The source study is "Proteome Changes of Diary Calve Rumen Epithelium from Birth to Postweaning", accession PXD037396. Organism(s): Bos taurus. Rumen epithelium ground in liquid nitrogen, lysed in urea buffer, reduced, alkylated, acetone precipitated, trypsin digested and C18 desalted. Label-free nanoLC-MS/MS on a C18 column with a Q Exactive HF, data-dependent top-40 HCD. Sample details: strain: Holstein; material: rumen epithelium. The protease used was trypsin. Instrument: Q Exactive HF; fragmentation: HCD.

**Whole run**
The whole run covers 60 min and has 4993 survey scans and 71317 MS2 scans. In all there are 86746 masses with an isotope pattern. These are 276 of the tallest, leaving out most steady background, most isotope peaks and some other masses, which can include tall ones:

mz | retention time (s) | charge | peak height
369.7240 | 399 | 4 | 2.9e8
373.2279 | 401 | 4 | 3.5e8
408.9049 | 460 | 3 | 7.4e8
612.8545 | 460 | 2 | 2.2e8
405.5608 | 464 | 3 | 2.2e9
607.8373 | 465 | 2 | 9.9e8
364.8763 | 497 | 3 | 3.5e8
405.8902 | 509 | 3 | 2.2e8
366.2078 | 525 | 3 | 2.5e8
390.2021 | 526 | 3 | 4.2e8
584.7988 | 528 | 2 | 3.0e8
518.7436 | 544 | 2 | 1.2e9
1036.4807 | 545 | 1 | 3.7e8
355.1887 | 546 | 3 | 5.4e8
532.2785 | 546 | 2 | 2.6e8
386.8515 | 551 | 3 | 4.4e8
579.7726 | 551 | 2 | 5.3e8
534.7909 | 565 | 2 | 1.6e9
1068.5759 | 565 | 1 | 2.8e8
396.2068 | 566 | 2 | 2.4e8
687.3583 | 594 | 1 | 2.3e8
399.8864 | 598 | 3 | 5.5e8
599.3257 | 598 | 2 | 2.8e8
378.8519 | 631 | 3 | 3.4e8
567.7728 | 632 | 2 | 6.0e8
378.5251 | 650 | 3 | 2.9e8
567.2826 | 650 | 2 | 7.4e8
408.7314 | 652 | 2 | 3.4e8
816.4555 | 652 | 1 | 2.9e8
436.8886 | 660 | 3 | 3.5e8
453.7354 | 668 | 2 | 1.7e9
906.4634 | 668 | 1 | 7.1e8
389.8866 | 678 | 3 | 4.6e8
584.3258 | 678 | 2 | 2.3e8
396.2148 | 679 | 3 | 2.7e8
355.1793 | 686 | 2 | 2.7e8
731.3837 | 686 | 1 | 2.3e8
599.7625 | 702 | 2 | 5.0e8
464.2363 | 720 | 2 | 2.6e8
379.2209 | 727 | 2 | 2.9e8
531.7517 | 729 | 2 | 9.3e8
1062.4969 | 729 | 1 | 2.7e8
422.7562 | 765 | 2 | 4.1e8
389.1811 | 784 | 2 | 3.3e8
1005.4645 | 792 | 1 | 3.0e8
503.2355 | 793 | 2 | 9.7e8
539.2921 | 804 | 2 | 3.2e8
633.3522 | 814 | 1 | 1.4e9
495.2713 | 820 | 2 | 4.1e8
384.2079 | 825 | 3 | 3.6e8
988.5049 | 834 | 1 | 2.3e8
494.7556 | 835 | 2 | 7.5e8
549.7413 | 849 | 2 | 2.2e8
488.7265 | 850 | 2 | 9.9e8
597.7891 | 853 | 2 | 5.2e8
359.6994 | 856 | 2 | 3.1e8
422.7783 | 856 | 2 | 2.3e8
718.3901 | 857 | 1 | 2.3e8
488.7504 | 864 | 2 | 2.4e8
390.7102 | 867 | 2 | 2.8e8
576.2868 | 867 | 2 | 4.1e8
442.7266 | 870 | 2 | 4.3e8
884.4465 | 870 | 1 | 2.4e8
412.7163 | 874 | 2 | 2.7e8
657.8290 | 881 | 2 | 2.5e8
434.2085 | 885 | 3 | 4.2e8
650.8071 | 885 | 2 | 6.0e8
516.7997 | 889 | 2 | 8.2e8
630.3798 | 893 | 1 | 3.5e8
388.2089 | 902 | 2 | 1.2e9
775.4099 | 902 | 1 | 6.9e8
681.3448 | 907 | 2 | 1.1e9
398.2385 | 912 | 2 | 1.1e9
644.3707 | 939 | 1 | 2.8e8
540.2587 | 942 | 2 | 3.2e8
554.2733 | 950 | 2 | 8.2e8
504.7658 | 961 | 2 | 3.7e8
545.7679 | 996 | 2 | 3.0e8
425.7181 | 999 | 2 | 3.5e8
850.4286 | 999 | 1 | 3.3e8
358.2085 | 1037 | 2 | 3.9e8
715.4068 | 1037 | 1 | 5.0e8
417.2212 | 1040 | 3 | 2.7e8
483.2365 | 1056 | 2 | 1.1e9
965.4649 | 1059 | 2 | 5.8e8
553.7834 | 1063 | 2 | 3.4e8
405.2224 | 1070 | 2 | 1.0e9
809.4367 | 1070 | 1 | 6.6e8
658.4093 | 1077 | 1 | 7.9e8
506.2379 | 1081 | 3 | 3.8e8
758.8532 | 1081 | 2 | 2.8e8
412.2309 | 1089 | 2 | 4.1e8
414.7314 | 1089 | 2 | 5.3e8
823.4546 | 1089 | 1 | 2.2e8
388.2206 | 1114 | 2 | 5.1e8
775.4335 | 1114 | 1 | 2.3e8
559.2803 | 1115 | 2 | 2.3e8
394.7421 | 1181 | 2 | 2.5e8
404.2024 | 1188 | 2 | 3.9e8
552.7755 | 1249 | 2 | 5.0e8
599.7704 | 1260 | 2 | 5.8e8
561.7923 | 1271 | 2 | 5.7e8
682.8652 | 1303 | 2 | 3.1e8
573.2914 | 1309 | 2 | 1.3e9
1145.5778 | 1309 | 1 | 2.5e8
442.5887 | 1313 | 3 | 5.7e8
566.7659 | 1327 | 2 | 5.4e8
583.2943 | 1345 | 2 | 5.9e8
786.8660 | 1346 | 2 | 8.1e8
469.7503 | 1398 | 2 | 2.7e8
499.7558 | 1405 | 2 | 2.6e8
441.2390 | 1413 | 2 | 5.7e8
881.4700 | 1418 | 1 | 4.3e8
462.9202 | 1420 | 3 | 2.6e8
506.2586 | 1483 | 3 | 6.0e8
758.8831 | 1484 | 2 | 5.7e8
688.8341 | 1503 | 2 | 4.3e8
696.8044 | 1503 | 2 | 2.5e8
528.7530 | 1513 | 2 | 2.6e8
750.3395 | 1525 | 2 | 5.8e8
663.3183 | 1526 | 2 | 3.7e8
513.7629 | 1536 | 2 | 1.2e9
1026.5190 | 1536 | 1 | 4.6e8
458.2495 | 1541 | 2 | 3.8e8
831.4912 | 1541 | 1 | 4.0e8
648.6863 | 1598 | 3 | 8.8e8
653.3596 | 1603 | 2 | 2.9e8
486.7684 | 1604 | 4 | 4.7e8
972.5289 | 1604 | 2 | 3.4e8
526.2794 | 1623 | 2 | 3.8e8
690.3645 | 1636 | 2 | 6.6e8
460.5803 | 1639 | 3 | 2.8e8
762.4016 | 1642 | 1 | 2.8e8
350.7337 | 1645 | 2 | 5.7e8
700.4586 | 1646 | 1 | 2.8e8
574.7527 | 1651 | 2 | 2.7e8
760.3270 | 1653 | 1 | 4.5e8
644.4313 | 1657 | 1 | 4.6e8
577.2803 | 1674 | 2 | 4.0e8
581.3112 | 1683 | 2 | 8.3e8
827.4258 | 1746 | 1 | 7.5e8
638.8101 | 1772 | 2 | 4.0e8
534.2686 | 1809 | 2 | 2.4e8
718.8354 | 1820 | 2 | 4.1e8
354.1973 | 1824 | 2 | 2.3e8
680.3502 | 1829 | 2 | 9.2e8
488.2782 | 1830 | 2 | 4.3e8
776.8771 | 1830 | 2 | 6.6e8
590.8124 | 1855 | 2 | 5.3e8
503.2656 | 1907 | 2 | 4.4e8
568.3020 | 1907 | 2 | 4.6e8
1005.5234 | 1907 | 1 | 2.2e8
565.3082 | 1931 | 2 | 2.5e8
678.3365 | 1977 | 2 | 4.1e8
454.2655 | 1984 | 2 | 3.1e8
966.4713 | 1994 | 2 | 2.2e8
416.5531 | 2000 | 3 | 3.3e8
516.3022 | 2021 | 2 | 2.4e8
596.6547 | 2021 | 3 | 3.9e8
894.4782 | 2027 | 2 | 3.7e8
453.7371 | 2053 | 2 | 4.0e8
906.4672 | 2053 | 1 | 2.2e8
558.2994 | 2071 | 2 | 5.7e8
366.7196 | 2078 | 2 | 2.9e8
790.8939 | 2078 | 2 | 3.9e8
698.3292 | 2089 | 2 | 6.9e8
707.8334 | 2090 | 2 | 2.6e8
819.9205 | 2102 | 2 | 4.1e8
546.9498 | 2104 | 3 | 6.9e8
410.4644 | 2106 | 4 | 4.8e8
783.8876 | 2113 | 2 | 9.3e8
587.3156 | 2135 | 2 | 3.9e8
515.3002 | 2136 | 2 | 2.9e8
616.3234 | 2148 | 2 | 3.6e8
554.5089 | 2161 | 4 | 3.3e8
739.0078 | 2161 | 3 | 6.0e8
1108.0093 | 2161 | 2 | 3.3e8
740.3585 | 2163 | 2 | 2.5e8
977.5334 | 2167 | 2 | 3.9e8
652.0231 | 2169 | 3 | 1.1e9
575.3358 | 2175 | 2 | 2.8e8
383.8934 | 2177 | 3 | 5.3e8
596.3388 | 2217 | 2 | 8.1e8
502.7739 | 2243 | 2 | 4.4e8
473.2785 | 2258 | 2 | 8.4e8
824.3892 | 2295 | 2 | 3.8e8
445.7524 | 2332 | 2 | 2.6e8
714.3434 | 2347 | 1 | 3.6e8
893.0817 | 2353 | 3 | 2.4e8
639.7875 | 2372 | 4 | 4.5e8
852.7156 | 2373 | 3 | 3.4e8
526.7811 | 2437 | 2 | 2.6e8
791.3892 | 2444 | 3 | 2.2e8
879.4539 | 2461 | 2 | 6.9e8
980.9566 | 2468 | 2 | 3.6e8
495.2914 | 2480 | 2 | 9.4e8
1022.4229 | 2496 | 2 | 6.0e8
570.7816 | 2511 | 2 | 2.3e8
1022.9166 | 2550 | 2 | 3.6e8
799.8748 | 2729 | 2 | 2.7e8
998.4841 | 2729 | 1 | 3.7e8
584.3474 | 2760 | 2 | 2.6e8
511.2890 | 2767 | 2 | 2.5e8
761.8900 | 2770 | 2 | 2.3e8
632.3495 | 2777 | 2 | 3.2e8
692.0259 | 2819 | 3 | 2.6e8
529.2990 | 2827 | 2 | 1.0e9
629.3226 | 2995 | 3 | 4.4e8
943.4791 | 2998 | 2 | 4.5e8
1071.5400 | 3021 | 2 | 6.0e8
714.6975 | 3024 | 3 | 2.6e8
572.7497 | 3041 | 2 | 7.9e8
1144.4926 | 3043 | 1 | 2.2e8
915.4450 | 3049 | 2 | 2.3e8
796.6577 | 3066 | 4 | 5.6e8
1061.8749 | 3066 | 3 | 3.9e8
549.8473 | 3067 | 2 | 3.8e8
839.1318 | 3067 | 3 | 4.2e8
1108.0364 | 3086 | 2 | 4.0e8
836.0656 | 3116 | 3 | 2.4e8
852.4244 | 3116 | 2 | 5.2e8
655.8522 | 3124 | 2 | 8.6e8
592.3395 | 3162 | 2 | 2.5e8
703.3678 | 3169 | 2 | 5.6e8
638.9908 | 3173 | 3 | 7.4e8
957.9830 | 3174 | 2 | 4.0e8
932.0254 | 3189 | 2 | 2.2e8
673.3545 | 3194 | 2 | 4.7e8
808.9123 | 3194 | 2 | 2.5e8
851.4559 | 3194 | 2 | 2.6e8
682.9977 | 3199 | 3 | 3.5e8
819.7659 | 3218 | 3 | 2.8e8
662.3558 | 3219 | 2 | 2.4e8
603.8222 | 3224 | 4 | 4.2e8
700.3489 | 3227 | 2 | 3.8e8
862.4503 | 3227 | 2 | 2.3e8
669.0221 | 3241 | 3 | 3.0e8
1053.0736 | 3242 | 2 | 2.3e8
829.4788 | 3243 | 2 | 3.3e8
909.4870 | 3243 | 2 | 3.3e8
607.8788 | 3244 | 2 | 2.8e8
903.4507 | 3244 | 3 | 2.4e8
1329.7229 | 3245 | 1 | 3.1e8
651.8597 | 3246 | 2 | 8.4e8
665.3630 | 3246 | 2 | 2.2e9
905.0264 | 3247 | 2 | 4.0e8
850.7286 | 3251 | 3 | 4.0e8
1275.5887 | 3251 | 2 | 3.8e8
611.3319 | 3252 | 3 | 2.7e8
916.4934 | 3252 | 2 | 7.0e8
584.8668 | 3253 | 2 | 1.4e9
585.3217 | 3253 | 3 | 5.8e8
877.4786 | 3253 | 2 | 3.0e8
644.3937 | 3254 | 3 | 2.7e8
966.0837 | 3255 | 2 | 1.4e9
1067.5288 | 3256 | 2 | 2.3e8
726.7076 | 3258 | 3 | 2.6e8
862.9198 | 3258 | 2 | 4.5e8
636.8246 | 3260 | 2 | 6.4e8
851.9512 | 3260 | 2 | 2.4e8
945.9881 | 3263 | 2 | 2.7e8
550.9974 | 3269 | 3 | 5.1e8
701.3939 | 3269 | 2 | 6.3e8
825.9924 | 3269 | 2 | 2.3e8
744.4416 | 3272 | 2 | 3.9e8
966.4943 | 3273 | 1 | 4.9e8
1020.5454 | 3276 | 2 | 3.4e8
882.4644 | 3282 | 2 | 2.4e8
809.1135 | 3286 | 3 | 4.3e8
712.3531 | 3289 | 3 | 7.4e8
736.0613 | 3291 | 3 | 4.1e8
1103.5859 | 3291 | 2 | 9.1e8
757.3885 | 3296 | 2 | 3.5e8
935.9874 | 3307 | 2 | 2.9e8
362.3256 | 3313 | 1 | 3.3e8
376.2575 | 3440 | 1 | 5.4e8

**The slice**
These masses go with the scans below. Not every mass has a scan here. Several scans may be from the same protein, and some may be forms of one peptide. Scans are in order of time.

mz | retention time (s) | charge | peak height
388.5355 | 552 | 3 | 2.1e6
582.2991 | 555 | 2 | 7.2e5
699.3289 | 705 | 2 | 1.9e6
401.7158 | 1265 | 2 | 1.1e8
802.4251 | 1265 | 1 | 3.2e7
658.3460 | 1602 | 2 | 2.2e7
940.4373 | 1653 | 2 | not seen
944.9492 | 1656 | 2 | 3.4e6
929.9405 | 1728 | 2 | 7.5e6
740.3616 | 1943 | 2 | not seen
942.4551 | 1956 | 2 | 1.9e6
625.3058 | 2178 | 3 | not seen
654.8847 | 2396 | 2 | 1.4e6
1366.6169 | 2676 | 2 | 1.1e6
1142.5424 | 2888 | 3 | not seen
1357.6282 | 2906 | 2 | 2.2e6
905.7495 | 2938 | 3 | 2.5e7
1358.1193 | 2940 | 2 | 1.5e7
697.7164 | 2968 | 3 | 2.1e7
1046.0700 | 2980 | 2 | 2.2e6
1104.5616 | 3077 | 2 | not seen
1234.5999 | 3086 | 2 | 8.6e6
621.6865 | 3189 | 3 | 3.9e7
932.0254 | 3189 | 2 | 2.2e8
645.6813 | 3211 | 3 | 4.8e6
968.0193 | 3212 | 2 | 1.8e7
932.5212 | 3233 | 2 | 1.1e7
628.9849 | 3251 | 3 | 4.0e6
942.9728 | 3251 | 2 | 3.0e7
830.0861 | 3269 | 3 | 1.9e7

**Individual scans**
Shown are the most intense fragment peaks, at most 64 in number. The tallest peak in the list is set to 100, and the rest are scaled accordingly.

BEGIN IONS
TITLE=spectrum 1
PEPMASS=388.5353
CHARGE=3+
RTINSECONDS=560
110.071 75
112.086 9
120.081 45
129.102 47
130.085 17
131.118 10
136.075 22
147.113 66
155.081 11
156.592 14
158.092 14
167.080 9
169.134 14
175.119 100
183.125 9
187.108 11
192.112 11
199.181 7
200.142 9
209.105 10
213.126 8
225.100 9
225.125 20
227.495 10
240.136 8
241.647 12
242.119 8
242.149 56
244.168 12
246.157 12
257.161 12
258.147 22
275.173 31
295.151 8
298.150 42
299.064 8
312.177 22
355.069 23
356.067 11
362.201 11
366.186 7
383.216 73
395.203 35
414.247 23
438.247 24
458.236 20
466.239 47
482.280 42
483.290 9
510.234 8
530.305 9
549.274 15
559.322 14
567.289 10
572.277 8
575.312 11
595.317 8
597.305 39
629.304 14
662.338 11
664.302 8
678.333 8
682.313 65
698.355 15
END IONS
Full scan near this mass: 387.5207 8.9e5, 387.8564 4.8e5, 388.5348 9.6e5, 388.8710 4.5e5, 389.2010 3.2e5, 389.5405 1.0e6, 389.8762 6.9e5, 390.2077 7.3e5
Best match: [Delta:H(2)C(2)]-RDPATDVAHR, fairly confident
Fragment ions: 175.119 is y1, 110.071 is imm H, 383.216 is y3, 682.313 is b6, 466.239 is b4, 482.280 is y4, 298.150 is b2, 597.305 is y5, 395.203 is b3, 438.247 is a4, 312.177 is y2, 549.274 is b5-H2O, 698.355 is y6, 158.092 is y1-NH3, 156.592 is y2^2+, 241.647 is y4^2+, 192.112 is y3^2+, 567.289 is b5, 112.086 is imm R-NH3, 183.125 is b1, 664.302 is b6-H2O, 295.151 is y2-NH3, 366.186 is y3-NH3

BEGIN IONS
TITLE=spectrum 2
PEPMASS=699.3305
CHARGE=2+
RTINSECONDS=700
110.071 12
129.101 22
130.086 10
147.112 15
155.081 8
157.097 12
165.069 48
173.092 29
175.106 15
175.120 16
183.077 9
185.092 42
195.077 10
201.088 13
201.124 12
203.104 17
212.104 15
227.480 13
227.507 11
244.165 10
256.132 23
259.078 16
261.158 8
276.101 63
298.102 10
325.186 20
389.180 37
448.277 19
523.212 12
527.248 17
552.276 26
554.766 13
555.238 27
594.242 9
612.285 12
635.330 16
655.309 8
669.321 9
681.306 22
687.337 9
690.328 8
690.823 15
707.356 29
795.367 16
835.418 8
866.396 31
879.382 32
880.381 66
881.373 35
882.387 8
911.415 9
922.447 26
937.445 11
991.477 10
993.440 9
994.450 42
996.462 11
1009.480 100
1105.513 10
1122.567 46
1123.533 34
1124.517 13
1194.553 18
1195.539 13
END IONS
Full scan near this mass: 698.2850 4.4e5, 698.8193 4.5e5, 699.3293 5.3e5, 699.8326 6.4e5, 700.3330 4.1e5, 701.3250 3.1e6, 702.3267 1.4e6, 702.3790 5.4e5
Best match: M[Oxidation]QISSQGSDSTLK, confident
Fragment ions: 1009.480 is y10, 276.101 is b2, 1122.567 is y11, 707.356 is y7, 922.447 is y9, 129.101 is y1-H2O, 325.186 is b3-CH4SO, 448.277 is y4, 259.078 is b2-NH3, 212.104 is b2-CH4SO, 147.112 is y1, 690.823 is prec-NH3^2+, 991.477 is y10-H2O, 130.086 is y1-NH3, 835.418 is y8, 690.328 is prec-H2O^2+

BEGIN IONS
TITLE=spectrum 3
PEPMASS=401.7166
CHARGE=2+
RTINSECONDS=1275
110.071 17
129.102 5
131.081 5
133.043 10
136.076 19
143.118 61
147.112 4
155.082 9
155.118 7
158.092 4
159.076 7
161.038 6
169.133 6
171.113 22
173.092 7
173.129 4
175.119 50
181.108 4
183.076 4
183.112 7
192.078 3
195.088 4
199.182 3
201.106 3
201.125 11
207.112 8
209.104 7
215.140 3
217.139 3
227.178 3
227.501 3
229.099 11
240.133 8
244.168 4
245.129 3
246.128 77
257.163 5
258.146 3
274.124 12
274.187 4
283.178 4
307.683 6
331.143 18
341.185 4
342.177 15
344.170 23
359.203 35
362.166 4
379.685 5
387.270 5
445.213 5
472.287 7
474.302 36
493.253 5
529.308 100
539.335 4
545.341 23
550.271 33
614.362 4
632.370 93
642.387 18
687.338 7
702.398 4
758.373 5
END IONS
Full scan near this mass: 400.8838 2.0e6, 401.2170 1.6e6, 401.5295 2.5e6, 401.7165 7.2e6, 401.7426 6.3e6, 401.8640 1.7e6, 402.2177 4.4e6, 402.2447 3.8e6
Best match: C[Carbamidomethyl]LGIPSR, confident
Fragment ions: 529.308 is y5, 246.128 is a2, 175.119 is y1, 359.203 is y3, 331.143 is b3, 642.387 is y6, 342.177 is y3-NH3, 274.124 is b2, 133.043 is a1, 472.287 is y4, 158.092 is y1-NH3

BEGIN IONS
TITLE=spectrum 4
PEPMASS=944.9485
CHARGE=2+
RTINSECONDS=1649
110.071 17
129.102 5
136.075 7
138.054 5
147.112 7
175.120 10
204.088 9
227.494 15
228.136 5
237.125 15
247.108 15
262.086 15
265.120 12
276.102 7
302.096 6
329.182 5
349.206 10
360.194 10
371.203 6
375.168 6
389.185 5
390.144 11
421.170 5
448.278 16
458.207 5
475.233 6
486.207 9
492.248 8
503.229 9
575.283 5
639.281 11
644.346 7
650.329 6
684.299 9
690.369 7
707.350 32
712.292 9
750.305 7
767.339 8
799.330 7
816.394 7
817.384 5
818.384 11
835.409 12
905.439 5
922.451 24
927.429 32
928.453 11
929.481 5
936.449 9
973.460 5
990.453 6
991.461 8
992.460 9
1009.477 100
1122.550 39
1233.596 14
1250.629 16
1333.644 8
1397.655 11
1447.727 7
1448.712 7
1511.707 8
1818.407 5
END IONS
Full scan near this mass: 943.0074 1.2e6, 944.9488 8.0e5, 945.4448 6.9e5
Compared with scan 2, this peptide measures about 491.24 Da heavier. Recurring here: scan 2's y1, y4, y7, y8, y9, y10 and y11. Shifted by that mass: scan 2's b2 to 767.339 (b6 here).
Best match: YTLNM[Oxidation]QISSQGSDSTLK, confident
Fragment ions: 1009.477 is y10, 1122.550 is y11, 707.350 is y7, 922.451 is y9, 1250.629 is y12, 448.278 is y4, 262.086 is internal NM[Oxidation], 237.125 is a2, 247.108 is b2-H2O, 1233.596 is y12-NH3, 265.120 is b2, 835.409 is y8, 639.281 is b5, 1397.655 is y13, 818.384 is y8-NH3, 390.144 is internal NM[Oxidation]Q, 360.194 is b3-H2O, 992.460 is y10-NH3, 936.449 is prec-NH3^2+, 503.229 is internal LNM[Oxidation]Q, 1511.707 is y14, 767.339 is b6, 492.248 is b4, 991.461 is y10-H2O, 136.075 is imm Y, 750.305 is b6-NH3, 147.112 is y1, 276.102 is internal M[Oxidation]Q, 375.168 is internal LNM[Oxidation], 650.329 is y6, 329.182 is internal TLN, 905.439 is y9-NH3, 129.102 is y1-H2O, 575.283 is b5-CH4SO, 389.185 is internal M[Oxidation]QI, 228.136 is internal LN

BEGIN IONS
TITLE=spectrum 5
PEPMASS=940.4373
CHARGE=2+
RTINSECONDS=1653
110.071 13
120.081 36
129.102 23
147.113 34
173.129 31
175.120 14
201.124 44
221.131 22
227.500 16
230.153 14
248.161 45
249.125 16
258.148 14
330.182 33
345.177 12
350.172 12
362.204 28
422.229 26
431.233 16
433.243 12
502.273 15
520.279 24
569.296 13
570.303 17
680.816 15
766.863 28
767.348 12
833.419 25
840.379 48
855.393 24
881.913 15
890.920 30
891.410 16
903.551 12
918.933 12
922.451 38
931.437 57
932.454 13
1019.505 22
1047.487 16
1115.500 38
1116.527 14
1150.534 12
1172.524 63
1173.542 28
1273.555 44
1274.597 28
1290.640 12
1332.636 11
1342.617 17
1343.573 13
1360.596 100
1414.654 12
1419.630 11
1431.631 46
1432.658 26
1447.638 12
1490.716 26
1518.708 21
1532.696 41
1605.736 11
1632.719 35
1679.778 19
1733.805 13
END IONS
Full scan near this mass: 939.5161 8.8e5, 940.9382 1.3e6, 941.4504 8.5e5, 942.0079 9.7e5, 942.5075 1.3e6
Best match: VTFTASTGPYPSESANTK and a sodium ion in place of a proton (+21.982 Da), position not fixed by the fragments, fairly confident
Fragment ions: 1360.596 is b13, 1172.524 is y11, 931.437 is prec-H2O^2+, 840.379 is y16^2+, 1431.631 is y14, 248.161 is y2, 1273.555 is y12, 201.124 is b2, 1532.696 is y15, 1115.500 is y10, 120.081 is imm F, 1632.719 is b16, 147.113 is y1, 330.182 is b3-H2O, 173.129 is a2, 890.920 is y17^2+, 362.204 is y3, 520.279 is b5, 855.393 is y8, 129.102 is y1-H2O, 1679.778 is y16, 1342.617 is b13-H2O, 249.125 is internal TF, 431.233 is b4-H2O, 881.913 is y17-H2O^2+, 502.273 is b5-H2O, 680.816 is y13^2+, 230.153 is y2-H2O, 1343.573 is y13-NH3, 1447.638 is b14, 350.172 is internal TFT, 345.177 is y3-NH3, 433.243 is y4

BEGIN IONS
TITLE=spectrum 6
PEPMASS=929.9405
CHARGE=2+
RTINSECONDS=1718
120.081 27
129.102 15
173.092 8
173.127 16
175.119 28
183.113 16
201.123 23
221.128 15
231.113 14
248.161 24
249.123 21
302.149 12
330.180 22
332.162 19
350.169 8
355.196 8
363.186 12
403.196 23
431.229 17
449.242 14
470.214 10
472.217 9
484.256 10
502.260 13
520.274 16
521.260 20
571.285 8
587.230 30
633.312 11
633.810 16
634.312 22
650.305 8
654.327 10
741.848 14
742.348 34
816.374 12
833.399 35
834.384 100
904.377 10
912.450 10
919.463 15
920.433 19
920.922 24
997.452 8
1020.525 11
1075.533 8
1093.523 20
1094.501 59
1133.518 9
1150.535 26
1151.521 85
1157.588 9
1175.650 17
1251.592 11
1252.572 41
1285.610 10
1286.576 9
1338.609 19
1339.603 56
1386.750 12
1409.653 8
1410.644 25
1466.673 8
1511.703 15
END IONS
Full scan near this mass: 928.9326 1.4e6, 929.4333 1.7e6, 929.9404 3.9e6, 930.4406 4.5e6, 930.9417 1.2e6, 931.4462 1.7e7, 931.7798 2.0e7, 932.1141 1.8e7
Relative to scan 5, the neutral mass is about 20.99 Da lighter. Shared peaks include scan 5's b2, b5 and y2. Shifted by that mass: that scan's y8 to 834.384, y10 to 1094.501, y11 to 1151.521, y12 to 1252.572, y14 to 1410.644.
Best match: VTFTASTGPYPSESAN[Deamidated]TK, confident
Fragment ions: 834.384 is y8, 1151.521 is y11, 1094.501 is y10, 1339.603 is y13, 1252.572 is y12, 587.230 is internal PSESAN[Deamidated], 120.081 is imm F, 1410.644 is y14, 920.922 is prec-H2O^2+, 248.161 is y2, 201.123 is b2, 330.180 is b3-H2O, 249.123 is internal TF, 521.260 is y5, 1338.609 is b13, 332.162 is internal TFT-H2O, 431.229 is b4-H2O, 173.127 is a2, 183.113 is b2-H2O, 520.274 is b5, 1511.703 is y15, 129.102 is y1-H2O, 221.128 is internal TF-CO, 449.242 is b4, 231.113 is internal TF-H2O, 502.260 is b5-H2O, 816.374 is y8-H2O, 363.186 is y3, 1133.518 is y11-H2O, 173.092 is internal TA, 350.169 is internal TFT, 650.305 is y6, 997.452 is y9

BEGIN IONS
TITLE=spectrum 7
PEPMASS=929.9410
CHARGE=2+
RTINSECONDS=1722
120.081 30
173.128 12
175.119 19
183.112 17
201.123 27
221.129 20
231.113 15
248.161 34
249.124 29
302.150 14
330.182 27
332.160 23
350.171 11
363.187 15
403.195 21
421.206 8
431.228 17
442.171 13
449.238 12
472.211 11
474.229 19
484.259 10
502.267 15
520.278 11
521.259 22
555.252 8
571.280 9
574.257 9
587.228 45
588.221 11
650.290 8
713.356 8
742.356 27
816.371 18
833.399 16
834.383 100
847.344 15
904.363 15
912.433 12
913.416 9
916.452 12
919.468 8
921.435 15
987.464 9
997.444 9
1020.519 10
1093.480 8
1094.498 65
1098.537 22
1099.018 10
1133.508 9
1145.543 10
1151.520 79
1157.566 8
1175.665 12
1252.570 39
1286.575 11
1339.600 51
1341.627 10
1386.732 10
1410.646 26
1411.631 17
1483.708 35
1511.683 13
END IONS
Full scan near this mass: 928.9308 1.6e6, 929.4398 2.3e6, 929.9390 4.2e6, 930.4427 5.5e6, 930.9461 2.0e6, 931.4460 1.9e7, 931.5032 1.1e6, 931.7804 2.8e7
Same precursor as scan 6 and at about the same time. Shared peaks include that scan's y8, y9, y10, y11, y12, y13, y14 and y15.
Best match: VTFTASTGPYPSESAN[Deamidated]TK, confident
Fragment ions: 834.383 is y8, 1151.520 is y11, 1094.498 is y10, 1339.600 is y13, 587.228 is internal PSESAN[Deamidated], 1252.570 is y12, 248.161 is y2, 120.081 is imm F, 249.124 is internal TF, 330.182 is b3-H2O, 201.123 is b2, 1410.646 is y14, 332.160 is internal TFT-H2O, 521.259 is y5, 221.129 is internal TF-CO, 816.371 is y8-H2O, 183.112 is b2-H2O, 431.228 is b4-H2O, 502.267 is b5-H2O, 363.187 is y3, 231.113 is internal TF-H2O, 1511.683 is y15, 173.128 is a2, 449.238 is b4, 520.278 is b5, 350.171 is internal TFT, 997.444 is y9, 1133.508 is y11-H2O, 421.206 is internal TFTA

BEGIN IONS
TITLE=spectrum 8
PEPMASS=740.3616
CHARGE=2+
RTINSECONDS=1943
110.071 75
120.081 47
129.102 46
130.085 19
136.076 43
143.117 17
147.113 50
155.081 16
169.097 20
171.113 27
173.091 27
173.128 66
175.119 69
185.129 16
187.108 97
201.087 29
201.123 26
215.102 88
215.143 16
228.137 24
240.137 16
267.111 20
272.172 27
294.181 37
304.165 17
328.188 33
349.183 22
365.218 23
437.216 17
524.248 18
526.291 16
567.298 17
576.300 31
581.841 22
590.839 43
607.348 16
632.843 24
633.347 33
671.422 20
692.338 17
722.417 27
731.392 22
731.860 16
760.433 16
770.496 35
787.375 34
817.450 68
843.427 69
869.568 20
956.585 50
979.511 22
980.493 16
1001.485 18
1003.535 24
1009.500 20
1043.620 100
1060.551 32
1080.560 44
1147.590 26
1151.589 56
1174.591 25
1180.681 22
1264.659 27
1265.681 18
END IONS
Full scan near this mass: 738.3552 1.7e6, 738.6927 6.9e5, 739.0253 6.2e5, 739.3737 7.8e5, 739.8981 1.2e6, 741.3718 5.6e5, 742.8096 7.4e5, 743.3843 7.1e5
Best match: GTSSSGWGAQLVSSR, fairly confident
Fragment ions: 175.119 is y1, 817.450 is y8, 1060.551 is y10, 1147.590 is y11, 1003.535 is y9, 349.183 is y3, 731.860 is prec-NH3^2+, 760.433 is y7

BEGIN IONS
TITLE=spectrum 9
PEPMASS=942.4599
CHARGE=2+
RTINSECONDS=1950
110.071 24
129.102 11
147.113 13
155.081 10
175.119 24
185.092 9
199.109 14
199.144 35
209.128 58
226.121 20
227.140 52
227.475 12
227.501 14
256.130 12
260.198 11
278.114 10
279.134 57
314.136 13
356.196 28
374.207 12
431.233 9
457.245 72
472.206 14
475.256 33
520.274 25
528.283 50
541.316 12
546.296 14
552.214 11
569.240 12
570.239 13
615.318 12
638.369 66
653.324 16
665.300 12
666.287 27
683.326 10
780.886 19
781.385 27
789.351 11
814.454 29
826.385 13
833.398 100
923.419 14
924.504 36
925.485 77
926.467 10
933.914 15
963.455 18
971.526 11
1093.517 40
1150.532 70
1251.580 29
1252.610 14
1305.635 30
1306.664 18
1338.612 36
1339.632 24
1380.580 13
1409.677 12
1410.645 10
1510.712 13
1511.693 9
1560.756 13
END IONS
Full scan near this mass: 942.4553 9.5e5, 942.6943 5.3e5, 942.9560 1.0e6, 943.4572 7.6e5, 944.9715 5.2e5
Best match: [Delta:H(2)C(2)]-VTFTASTGPYPSESANTK, fairly confident
Fragment ions: 833.398 is y8, 457.245 is b4-H2O, 1150.532 is y11, 209.128 is b2-H2O, 227.140 is b2, 528.283 is b5-H2O, 1093.517 is y10, 1338.612 is y13, 199.144 is a2, 475.256 is b4, 1251.580 is y12, 356.196 is b3-H2O, 520.274 is y5, 546.296 is b5, 472.206 is internal PSESA, 1510.712 is y15, 147.113 is y1, 314.136 is internal PSE, 374.207 is b3, 256.130 is internal TGP, 615.318 is b6-H2O, 1409.677 is y14, 129.102 is y1-H2O, 155.081 is internal GP, 185.092 is internal PS

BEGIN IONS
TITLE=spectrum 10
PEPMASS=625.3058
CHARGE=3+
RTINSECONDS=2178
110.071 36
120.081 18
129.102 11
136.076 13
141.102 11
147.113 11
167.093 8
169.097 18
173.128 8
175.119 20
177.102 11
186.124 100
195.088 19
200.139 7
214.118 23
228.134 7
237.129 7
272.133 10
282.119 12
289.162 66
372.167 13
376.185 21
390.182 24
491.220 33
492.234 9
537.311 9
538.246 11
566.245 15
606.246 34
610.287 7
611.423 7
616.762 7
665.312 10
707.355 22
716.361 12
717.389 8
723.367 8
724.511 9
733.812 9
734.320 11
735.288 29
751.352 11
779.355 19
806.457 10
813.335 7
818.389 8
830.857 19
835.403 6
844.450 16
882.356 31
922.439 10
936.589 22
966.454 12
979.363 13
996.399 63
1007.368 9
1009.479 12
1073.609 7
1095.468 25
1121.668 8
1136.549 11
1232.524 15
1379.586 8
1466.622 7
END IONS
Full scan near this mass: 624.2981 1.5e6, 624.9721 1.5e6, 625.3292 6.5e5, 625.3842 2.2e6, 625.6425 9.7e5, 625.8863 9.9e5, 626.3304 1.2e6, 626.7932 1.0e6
Best match: YTLNMQISSQGSDSTLK via the M+1 peak, fairly confident
Fragment ions: 707.355 is y7, 136.076 is imm Y, 1009.479 is y10, 734.320 is b6-NH3, 147.113 is y1, 129.102 is y1-H2O, 751.352 is b6, 922.439 is y9, 818.389 is y8-NH3, 835.403 is y8

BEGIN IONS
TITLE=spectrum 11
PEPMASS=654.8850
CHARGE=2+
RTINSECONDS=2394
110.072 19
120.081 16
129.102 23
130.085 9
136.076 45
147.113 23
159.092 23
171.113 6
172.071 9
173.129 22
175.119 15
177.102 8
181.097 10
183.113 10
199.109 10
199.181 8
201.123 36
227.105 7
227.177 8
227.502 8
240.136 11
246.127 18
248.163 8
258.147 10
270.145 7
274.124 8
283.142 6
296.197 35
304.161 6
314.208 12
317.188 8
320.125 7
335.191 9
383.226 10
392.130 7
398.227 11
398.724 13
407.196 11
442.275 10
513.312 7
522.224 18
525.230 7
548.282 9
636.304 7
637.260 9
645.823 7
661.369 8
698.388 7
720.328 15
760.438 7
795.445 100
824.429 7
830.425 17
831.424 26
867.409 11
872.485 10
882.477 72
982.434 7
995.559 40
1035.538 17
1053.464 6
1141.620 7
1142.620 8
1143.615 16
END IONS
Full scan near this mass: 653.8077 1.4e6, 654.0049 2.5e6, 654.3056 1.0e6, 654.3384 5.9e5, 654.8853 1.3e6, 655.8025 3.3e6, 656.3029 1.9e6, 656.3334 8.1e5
Best match: ISILSPANAPIGR, confident
Fragment ions: 795.445 is y8, 882.477 is y9, 995.559 is y10, 201.123 is b2, 296.197 is b3-H2O, 173.129 is a2, 175.119 is y1, 314.208 is b3, 398.227 is y8^2+, 442.275 is y4, 183.113 is b2-H2O, 513.312 is y5, 698.388 is y7, 283.142 is internal PAN

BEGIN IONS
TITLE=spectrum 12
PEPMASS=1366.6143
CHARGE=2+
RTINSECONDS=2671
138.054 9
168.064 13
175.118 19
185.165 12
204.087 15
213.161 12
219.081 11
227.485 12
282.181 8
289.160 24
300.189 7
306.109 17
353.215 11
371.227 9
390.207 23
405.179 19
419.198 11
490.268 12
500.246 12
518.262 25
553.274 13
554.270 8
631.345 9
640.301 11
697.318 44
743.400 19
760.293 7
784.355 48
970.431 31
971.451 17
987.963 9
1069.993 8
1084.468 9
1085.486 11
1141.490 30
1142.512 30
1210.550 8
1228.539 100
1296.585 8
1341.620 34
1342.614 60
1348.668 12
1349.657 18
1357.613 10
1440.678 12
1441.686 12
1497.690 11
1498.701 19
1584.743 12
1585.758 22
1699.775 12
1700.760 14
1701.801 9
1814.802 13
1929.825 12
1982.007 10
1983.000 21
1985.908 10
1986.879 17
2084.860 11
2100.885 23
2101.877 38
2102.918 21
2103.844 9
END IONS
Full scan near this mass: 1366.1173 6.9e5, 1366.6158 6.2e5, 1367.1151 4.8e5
Best match: VLSAM[Oxidation]INGN[Deamidated]DDSGVISGNWSGSYTGGR via the M+1 peak, tentative; else VLSAM[Oxidation]IN[Deamidated]GNDDSGVISGNWSGSYTGGR via the M+1 peak, tentative
Fragment ions (top candidate): 1228.539 is y12, 1342.614 is y13 13C, 784.355 is y8, 697.318 is y7, 2101.877 is y21 13C, 1341.620 is y13, 970.431 is y9, 1141.490 is y11, 518.262 is b5, 289.160 is y3, 390.207 is y4, 2100.885 is y21, 1585.758 is y16 13C, 1498.701 is y15 13C, 175.118 is y1, 306.109 is internal SAM[Oxidation], 1986.879 is y20, 1814.802 is y18, 553.274 is y5, 1699.775 is y17, 490.268 is a5, 1441.686 is y14 13C, 1929.825 is y19, 185.165 is a2, 213.161 is b2, 500.246 is b5-H2O, 1440.678 is y14, 1584.743 is y16, 640.301 is y6, 1497.690 is y15, 353.215 is b4-H2O, 219.081 is internal AM[Oxidation], 1357.613 is prec-NH3^2+, 1084.468 is y10, 371.227 is b4, 631.345 is b6, 282.181 is b3-H2O, 300.189 is b3

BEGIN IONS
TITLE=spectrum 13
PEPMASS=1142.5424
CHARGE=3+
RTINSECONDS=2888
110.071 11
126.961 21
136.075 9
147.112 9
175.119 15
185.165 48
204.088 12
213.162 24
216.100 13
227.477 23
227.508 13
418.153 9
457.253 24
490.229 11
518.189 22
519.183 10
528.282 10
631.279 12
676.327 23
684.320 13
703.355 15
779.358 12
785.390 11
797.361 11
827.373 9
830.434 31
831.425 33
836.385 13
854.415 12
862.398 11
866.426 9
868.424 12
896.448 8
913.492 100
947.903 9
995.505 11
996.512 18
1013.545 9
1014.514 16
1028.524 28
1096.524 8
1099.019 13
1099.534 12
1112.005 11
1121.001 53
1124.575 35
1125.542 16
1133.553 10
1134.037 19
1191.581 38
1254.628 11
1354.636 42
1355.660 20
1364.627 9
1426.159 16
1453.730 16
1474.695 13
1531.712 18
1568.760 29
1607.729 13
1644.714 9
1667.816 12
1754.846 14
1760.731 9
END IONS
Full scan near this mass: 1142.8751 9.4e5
Best match: VITNFNSAHDTDQNLSVDVYYDPLGRPMDK via the M+1 peak, tentative; else VITNFNSAHDTDQN[Deamidated]LSVDVYYDPLGRPMDK, doubtful; else VITNFN[Deamidated]SAHDTDQNLSVDVYYDPLGRPMDK, doubtful; else VITNFNSAHDTDQ[Deamidated]NLSVDVYYDPLGRPMDK, doubtful
Fragment ions (top candidate): 913.492 is y8, 185.165 is a2, 1354.636 is y11, 1191.581 is y10, 1568.760 is y13, 1028.524 is y9, 457.253 is y8^2+, 213.162 is b2, 1453.730 is y12, 703.355 is y6, 1754.846 is y15, 216.100 is internal TN, 1667.816 is y14, 779.358 is b14^2+, 1099.534 is b10, 490.229 is y4, 110.071 is imm H, 147.112 is y1, 136.075 is imm Y, 827.373 is b15-NH3^2+, 896.448 is y8-NH3

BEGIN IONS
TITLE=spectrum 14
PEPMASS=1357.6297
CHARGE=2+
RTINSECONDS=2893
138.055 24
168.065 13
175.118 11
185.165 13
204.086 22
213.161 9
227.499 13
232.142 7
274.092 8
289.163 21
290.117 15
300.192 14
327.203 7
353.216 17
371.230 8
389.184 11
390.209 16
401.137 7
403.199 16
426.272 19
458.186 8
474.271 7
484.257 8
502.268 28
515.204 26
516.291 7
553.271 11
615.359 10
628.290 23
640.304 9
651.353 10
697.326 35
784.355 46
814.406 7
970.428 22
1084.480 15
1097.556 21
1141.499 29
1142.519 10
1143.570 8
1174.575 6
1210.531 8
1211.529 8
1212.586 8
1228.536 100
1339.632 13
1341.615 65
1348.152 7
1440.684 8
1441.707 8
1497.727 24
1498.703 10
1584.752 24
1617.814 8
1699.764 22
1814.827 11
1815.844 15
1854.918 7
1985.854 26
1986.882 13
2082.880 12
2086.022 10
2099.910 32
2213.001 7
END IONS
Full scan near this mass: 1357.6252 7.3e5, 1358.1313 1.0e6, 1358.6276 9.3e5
Best match: VLSAMINGNDDSGVISGNWSGSYTGGR, confident
Fragment ions: 1228.536 is y12, 1341.615 is y13, 784.355 is y8, 697.326 is y7, 2099.910 is y21, 1141.499 is y11, 502.268 is b5, 1985.854 is y20, 1584.752 is y16, 1497.727 is y15, 1699.764 is y17, 970.428 is y9, 289.163 is y3, 353.216 is b4-H2O, 390.209 is y4, 403.199 is internal LSAM, 290.117 is internal SAM, 1084.480 is y10, 300.192 is b3, 185.165 is a2, 2082.880 is y21-NH3, 175.118 is y1, 553.271 is y5, 615.359 is b6, 640.304 is y6, 213.161 is b2, 371.230 is b4, 484.257 is b5-H2O, 1211.529 is y12-H2O 13C, 1440.684 is y14, 1210.531 is y12-H2O, 2213.001 is y22, 232.142 is y2, 474.271 is a5

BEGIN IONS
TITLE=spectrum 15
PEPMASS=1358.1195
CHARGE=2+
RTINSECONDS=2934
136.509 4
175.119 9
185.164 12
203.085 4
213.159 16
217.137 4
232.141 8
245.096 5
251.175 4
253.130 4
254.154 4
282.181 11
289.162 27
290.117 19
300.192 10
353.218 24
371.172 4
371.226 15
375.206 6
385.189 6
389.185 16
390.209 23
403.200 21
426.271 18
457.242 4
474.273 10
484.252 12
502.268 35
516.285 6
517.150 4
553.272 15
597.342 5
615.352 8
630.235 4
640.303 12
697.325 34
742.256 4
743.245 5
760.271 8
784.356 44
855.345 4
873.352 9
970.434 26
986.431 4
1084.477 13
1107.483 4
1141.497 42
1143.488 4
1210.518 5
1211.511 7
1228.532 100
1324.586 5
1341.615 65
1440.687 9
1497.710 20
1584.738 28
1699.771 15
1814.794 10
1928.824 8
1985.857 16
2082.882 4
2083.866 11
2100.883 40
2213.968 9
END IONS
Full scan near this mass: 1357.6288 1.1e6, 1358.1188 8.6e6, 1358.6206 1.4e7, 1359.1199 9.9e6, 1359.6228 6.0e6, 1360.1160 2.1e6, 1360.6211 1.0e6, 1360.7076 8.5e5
Against scan 14, the neutral mass is about 0.98 Da heavier. Shared peaks include scan 14's y11, y12, y13, y14, y15, y16, y17 and y20. Shifted by that mass: that scan's y21 to 2100.883, y22 to 2213.968.
Best match: VLSAMIN[Deamidated]GNDDSGVISGNWSGSYTGGR, confident
Fragment ions: 1228.532 is y12, 1341.615 is y13, 784.356 is y8, 1141.497 is y11, 2100.883 is y21, 502.268 is b5, 697.325 is y7, 1584.738 is y16, 289.162 is y3, 970.434 is y9, 353.218 is b4-H2O, 390.209 is y4, 403.200 is internal LSAM, 1497.710 is y15, 290.117 is internal SAM, 213.159 is b2, 1985.857 is y20, 371.226 is b4, 553.272 is y5, 1699.771 is y17, 1084.477 is y10, 185.164 is a2, 640.303 is y6, 2083.866 is y21-NH3, 282.181 is b3-H2O, 300.192 is b3, 1814.794 is y18, 474.273 is a5, 2213.968 is y22, 1440.687 is y14, 175.119 is y1, 232.141 is y2, 615.352 is b6, 1928.824 is y19, 1211.511 is y12-NH3, 597.342 is b6-H2O, 1324.586 is y13-NH3, 1210.518 is y12-H2O, 203.085 is internal AM, 2082.882 is y21-H2O, 1107.483 is y22^2+

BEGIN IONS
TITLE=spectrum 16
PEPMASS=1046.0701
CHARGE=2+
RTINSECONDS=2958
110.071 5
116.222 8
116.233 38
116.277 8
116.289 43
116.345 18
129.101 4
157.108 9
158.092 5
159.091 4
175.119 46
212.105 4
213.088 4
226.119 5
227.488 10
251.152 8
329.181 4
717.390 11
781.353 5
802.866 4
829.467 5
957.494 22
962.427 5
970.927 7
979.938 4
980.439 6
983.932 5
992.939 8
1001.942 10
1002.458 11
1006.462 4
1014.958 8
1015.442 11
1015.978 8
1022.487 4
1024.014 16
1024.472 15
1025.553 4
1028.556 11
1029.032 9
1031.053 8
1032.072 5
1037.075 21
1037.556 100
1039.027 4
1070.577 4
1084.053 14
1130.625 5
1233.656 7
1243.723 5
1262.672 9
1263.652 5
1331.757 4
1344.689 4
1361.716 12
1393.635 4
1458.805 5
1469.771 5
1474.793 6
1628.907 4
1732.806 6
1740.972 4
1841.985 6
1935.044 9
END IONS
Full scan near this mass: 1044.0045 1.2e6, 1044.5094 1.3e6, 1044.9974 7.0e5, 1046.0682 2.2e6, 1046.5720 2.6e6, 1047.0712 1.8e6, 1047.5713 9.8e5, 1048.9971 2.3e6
Best match: RGQLFQVSLTLSQGLSSGGR, fairly confident
Fragment ions: 1037.556 is prec-NH3^2+, 175.119 is y1, 1037.075 is prec-H2O^2+, 1262.672 is y13, 1935.044 is y19, 157.108 is y1-H2O, 1841.985 is b18-H2O, 829.467 is b7, 158.092 is y1-NH3, 1130.625 is b10, 1458.805 is b13, 1243.723 is b11, 1628.907 is b15, 329.181 is internal LSQ

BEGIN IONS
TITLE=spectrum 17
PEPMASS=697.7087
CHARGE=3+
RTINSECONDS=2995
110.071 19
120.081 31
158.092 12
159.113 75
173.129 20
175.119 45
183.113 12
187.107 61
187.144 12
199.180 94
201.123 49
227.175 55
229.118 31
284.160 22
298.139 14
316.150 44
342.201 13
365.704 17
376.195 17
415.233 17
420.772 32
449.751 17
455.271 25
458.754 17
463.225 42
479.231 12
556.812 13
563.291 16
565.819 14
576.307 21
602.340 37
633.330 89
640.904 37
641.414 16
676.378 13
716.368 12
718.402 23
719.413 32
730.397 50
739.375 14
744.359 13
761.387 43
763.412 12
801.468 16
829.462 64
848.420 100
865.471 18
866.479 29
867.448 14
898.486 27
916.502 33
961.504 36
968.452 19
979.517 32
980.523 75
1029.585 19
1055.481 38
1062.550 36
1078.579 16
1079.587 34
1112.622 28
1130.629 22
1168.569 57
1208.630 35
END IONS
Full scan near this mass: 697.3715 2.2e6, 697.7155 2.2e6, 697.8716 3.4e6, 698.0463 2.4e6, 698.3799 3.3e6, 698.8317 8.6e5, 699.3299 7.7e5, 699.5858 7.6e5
The same neutral mass as scan 16, at another charge. Recurring here: that scan's b7, b10 and y1.
Best match: RGQLFQVSLTLSQGLSSGGR, fairly confident
Fragment ions: 848.420 is y9, 633.330 is y7, 159.113 is internal VS-CO, 829.462 is b7, 187.107 is internal VS, 730.397 is b6, 201.123 is internal SL, 175.119 is y1, 761.387 is y8, 463.225 is y5, 602.340 is b5, 1062.550 is y11, 961.504 is y10, 916.502 is b8, 120.081 is imm F, 866.479 is y17-H2O^2+, 1112.622 is b10-H2O, 898.486 is b8-H2O, 455.271 is b4, 1130.629 is b10, 576.307 is y6, 173.129 is internal SL-CO, 1029.585 is b9, 458.754 is b8^2+, 376.195 is y4, 415.233 is b7^2+, 449.751 is b8-H2O^2+, 365.704 is b6^2+, 801.468 is a7, 565.819 is b10^2+, 744.359 is y8-NH3, 556.812 is b10-H2O^2+, 183.113 is internal SL-H2O, 158.092 is y1-NH3

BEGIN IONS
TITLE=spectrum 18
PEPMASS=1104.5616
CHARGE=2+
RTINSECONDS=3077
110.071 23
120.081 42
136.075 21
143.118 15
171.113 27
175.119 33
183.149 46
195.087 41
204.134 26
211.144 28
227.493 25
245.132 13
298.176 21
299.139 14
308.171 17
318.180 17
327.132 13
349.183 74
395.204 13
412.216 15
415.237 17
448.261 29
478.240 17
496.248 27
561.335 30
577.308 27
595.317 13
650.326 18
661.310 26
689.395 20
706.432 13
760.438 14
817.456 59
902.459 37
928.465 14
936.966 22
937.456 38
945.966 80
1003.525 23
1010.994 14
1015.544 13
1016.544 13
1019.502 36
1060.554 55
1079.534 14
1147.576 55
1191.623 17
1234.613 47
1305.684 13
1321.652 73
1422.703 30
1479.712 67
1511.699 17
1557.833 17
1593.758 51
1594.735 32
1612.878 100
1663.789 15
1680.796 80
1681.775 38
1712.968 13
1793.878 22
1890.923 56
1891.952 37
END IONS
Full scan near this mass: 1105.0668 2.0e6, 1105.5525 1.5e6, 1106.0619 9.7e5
Compared with scan 8, the neutral mass is about 728.40 Da heavier. Shared peaks include scan 8's y1, y3, y7, y8, y9, y10 and y11.
Best match: AVFPLSNGTSSSGWGAQLVSSR, confident
Fragment ions: 1680.796 is y17, 945.966 is y19^2+, 349.183 is y3, 1321.652 is y13, 1479.712 is y15, 817.456 is y8, 1890.923 is y19, 1147.576 is y11, 1060.554 is y10, 1593.758 is y16, 1234.613 is y12, 183.149 is internal PL-CO, 120.081 is imm F, 937.456 is y19-NH3^2+, 1019.502 is y20^2+, 175.119 is y1, 1422.703 is y14, 561.335 is y5, 211.144 is internal PL, 171.113 is b2, 1003.525 is y9, 1793.878 is y18, 936.966 is y19-H2O^2+, 298.176 is internal PLS, 689.395 is y6, 415.237 is b4, 318.180 is b3, 412.216 is internal PLSN, 143.118 is a2, 1663.789 is y17-NH3, 760.438 is y7, 1010.994 is y20-NH3^2+

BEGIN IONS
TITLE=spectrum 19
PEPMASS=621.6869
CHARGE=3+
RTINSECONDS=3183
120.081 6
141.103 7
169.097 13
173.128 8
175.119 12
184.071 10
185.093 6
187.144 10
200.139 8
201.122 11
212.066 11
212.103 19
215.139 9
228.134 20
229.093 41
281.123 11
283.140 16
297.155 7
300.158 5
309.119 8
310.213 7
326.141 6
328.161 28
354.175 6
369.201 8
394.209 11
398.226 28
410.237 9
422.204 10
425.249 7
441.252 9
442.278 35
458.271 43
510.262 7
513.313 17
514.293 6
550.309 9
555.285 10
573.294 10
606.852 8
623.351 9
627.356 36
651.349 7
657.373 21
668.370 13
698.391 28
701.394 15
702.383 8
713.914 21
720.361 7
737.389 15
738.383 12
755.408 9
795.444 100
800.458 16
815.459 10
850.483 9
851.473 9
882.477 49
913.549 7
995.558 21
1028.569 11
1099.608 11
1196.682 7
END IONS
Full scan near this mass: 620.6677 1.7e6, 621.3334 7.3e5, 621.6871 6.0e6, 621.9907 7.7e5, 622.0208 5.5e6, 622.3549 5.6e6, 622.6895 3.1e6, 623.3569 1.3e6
Relative to scan 11, this peptide measures about 554.28 Da heavier. Recurring here: that scan's y1, y4, y5, y7, y8, y8^2+, y9 and y10. Shifted by that mass: that scan's b2 to 755.408 (b7 here).
Best match: NNVLNISILSPANAPIGR, confident
Fragment ions: 795.444 is y8, 882.477 is y9, 229.093 is b2, 627.356 is y6, 442.278 is y4, 328.161 is b3, 698.391 is y7, 398.226 is y8^2+, 995.558 is y10, 228.134 is internal LN, 513.313 is y5, 283.140 is internal PAN, 737.389 is b7-H2O, 169.097 is internal PA, 668.370 is b6, 175.119 is y1, 738.383 is b7-NH3, 201.122 is internal IS, 212.066 is b2-NH3, 555.285 is b5, 755.408 is b7, 850.483 is b8-H2O, 200.139 is internal LN-CO, 173.128 is internal IS-CO, 141.103 is internal PA-CO, 425.249 is y4-NH3, 651.349 is b6-NH3, 354.175 is internal PANA, 185.093 is internal SP

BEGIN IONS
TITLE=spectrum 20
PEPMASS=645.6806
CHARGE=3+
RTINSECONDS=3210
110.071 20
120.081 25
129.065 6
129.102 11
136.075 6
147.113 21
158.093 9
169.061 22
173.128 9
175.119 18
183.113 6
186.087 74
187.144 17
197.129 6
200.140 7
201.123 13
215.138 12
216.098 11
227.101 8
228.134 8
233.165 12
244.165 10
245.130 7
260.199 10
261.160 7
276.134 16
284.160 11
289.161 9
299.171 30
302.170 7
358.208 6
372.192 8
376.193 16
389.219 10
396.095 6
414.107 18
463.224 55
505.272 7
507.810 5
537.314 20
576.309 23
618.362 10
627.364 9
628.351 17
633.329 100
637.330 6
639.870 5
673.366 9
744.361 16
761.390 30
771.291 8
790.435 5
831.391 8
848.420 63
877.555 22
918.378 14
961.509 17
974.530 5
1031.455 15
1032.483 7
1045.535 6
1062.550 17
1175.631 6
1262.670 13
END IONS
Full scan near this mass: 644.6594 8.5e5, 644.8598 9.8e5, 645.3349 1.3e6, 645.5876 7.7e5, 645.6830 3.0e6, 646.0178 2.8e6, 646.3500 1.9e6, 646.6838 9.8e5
Compared with scan 17, this peptide measures about 156.08 Da lighter. Recurring here: scan 17's y4, y5, y6, y7, y8, y9, y10 and y11. Moved by the same mass: that scan's b7 to 673.366 (b6 here), b10 to 974.530 (b9 here).
Best match: GQLFQVSLTLSQGLSSGGR, confident
Fragment ions: 633.329 is y7, 186.087 is b2, 848.420 is y9, 463.224 is y5, 761.390 is y8, 299.171 is b3, 120.081 is imm F, 576.309 is y6, 169.061 is b2-NH3, 175.119 is y1, 1062.550 is y11, 961.509 is y10, 187.144 is internal LT-CO, 376.193 is y4, 744.361 is y8-NH3, 276.134 is internal FQ, 201.123 is internal SL, 1262.670 is y13, 215.138 is internal LT, 233.165 is internal LF-CO, 216.098 is internal SQ, 284.160 is internal SLT-H2O, 389.219 is internal QLF, 173.128 is internal SL-CO, 158.093 is a2, 289.161 is y3, 673.366 is b6, 228.134 is internal QV, 831.391 is y9-NH3, 372.192 is y8-H2O^2+, 261.160 is internal LF, 200.140 is internal QV-CO, 302.170 is internal SLT, 1045.535 is y11-NH3, 197.129 is internal LT-H2O, 183.113 is internal SL-H2O, 1175.631 is y12, 974.530 is b9

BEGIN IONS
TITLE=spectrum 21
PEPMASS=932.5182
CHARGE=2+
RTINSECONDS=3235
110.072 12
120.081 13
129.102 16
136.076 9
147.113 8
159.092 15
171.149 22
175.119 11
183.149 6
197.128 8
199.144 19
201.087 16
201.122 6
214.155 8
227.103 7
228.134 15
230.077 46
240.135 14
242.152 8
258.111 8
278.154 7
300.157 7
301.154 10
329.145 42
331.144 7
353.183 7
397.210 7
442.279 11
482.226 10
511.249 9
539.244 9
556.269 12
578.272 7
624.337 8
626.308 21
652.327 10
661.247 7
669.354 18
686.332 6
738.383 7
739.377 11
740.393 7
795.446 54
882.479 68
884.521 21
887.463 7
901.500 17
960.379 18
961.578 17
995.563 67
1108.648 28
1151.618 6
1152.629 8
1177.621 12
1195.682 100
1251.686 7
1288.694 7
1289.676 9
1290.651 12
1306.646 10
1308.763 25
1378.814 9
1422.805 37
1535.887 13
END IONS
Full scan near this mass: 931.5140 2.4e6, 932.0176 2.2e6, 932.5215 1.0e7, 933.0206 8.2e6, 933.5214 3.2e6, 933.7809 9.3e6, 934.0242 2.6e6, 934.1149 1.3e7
Against scan 19, this peptide measures about 0.98 Da heavier. The peaks in common include that scan's y1, y4, y8, y9 and y10. Moved by the same mass: that scan's b2 to 230.077, b3 to 329.145, b5 to 556.269, b6 to 669.354.
Best match: NN[Deamidated]VLNISILSPANAPIGR, leaning; else N[Deamidated]NVLNISILSPANAPIGR, doubtful
Fragment ions (top candidate): 1195.682 is y12, 882.479 is y9, 995.563 is y10, 795.446 is y8, 230.077 is b2, 329.145 is b3, 1422.805 is y14, 1108.648 is y11, 1308.763 is y13, 669.354 is b6, 228.134 is internal LN, 1535.887 is y15, 556.269 is b5, 442.279 is y4, 175.119 is y1, 652.327 is b6-NH3, 301.154 is a3, 539.244 is b5-NH3, 738.383 is b7-H2O, 201.122 is internal IS

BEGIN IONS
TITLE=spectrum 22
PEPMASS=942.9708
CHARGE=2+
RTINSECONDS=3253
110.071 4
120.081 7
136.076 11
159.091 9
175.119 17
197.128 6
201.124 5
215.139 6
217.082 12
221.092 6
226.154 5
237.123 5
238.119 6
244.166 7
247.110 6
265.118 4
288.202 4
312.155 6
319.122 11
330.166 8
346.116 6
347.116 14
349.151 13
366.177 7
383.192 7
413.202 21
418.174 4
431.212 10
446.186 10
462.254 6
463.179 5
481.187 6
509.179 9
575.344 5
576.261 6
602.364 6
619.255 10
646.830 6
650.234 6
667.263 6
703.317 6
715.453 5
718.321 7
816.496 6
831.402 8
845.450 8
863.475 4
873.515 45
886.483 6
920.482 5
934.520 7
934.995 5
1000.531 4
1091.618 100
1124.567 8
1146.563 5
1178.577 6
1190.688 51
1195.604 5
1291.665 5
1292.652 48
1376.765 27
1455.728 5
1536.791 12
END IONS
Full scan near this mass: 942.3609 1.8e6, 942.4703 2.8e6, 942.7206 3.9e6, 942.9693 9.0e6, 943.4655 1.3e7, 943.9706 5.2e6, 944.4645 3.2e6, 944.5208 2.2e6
Best match: YGQC[Carbamidomethyl]WVFAGTLNTVLR, confident
Fragment ions: 1091.618 is y10, 1190.688 is y11, 873.515 is y8, 1376.765 is y12, 175.119 is y1, 347.116 is internal C[Carbamidomethyl]W, 349.151 is b3, 1536.791 is y13, 136.076 is imm Y, 319.122 is internal C[Carbamidomethyl]W-CO, 446.186 is internal C[Carbamidomethyl]WV, 509.179 is b4, 159.091 is imm W, 120.081 is imm F, 215.139 is internal TL, 481.187 is a4, 346.116 is internal GQC[Carbamidomethyl], 816.496 is y7, 197.128 is internal TL-H2O, 602.364 is y5, 221.092 is b2, 715.453 is y6, 201.124 is internal TV, 288.202 is y2
Probable co-eluting peptide: TDITYPAGFMDVISIDK, 2+, precursor 943.46. Ions: 217.082 is b2, 330.166 is b3, 431.212 is b4, 462.254 is y4, 1124.567 is y10, 1195.604 is y11, 1292.652 is y12

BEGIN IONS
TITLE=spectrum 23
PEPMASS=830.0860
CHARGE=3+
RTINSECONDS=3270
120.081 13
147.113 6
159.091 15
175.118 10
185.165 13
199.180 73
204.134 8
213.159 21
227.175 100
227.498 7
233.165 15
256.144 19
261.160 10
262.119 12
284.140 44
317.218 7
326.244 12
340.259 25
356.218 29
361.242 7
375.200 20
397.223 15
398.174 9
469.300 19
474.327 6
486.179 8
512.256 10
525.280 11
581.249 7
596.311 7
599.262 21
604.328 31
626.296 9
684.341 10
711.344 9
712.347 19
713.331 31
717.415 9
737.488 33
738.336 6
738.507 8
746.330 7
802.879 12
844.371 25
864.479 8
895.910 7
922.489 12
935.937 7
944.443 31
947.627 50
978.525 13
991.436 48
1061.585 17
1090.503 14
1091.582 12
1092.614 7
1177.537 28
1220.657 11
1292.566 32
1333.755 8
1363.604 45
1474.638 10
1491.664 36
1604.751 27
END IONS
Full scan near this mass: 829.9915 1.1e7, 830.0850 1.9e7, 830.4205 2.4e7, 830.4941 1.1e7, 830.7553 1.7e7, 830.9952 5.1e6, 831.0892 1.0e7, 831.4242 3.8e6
Best match: ILLFNPWLQADSVFMSNHAER, confident
Fragment ions: 227.175 is b2, 199.180 is a2, 991.436 is y8, 1363.604 is y12, 284.140 is internal PW, 1491.664 is y13, 1292.566 is y11, 713.331 is y6, 944.443 is y16^2+, 1177.537 is y10, 1604.751 is y14, 844.371 is y7, 340.259 is b3, 375.200 is y3, 256.144 is internal PW-CO, 233.165 is internal LF-CO, 397.223 is internal PWL, 159.091 is imm W, 1090.503 is y9, 120.081 is imm F, 802.879 is y14^2+, 262.119 is internal FN, 525.280 is internal PWLQ, 261.160 is internal LF, 1474.638 is y13-NH3, 175.118 is y1, 512.256 is y4, 711.344 is internal PWLQAD, 626.296 is y5, 746.330 is y13^2+, 935.937 is y16-NH3^2+, 895.910 is y15^2+

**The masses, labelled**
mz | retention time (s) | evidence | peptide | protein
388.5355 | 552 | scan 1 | [Delta:H(2)C(2)]-RDPATDVAHR | TGM3
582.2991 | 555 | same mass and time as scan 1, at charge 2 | [Delta:H(2)C(2)]-RDPATDVAHR | TGM3
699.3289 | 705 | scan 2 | M[Oxidation]QISSQGSDSTLK | TGM3
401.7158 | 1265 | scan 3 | C[Carbamidomethyl]LGIPSR | TGM3
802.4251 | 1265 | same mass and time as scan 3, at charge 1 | C[Carbamidomethyl]LGIPSR | TGM3
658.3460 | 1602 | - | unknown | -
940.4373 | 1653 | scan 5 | VTFTASTGPYPSESANTK with a sodium ion in place of a proton (+21.982 Da) (unlocalised) | TGM3
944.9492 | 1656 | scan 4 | YTLNM[Oxidation]QISSQGSDSTLK | TGM3
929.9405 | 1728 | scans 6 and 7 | VTFTASTGPYPSESAN[Deamidated]TK | TGM3
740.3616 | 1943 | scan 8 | GTSSSGWGAQLVSSR | TGM3
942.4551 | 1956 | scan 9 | [Delta:H(2)C(2)]-VTFTASTGPYPSESANTK | TGM3
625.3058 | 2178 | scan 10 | YTLNMQISSQGSDSTLK via the M+1 peak | TGM3
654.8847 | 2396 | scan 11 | ISILSPANAPIGR | TGM3
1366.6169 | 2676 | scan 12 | VLSAM[Oxidation]INGN[Deamidated]DDSGVISGNWSGSYTGGR via the M+1 peak (uncertain) | TGM3
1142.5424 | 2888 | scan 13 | VITNFNSAHDTDQNLSVDVYYDPLGRPMDK via the M+1 peak (modification uncertain) | TGM3
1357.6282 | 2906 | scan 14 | VLSAMINGNDDSGVISGNWSGSYTGGR | TGM3
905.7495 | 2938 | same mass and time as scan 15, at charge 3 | VLSAMIN[Deamidated]GNDDSGVISGNWSGSYTGGR | TGM3
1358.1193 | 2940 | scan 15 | VLSAMIN[Deamidated]GNDDSGVISGNWSGSYTGGR | TGM3
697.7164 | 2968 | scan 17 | RGQLFQVSLTLSQGLSSGGR | TGM3
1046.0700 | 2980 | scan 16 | RGQLFQVSLTLSQGLSSGGR | TGM3
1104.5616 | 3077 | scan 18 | AVFPLSNGTSSSGWGAQLVSSR | TGM3
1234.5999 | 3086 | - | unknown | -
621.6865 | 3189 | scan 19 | NNVLNISILSPANAPIGR | TGM3
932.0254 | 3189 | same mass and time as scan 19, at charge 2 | NNVLNISILSPANAPIGR | TGM3
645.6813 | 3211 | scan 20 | GQLFQVSLTLSQGLSSGGR | TGM3
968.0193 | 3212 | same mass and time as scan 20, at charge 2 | GQLFQVSLTLSQGLSSGGR | TGM3
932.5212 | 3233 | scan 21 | NN[Deamidated]VLNISILSPANAPIGR (site uncertain) | TGM3
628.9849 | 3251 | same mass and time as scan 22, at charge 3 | YGQC[Carbamidomethyl]WVFAGTLNTVLR | TGM3
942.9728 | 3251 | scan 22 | YGQC[Carbamidomethyl]WVFAGTLNTVLR | TGM3
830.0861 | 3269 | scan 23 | ILLFNPWLQADSVFMSNHAER | TGM3

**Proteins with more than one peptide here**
- Scans 1, 2, 3, 4, 5, 6, 7, 8, 9, 10, 11, 12, 13, 14, 15, 16, 17, 18, 19, 20, 21, 22 and 23: 15 peptides of Protein-glutamine gamma-glutamyltransferase E (TGM3, A6QP57). These scans cover residues 32-126, 131-151, 200-209, 218-244 and 269-321 of its 691 residues.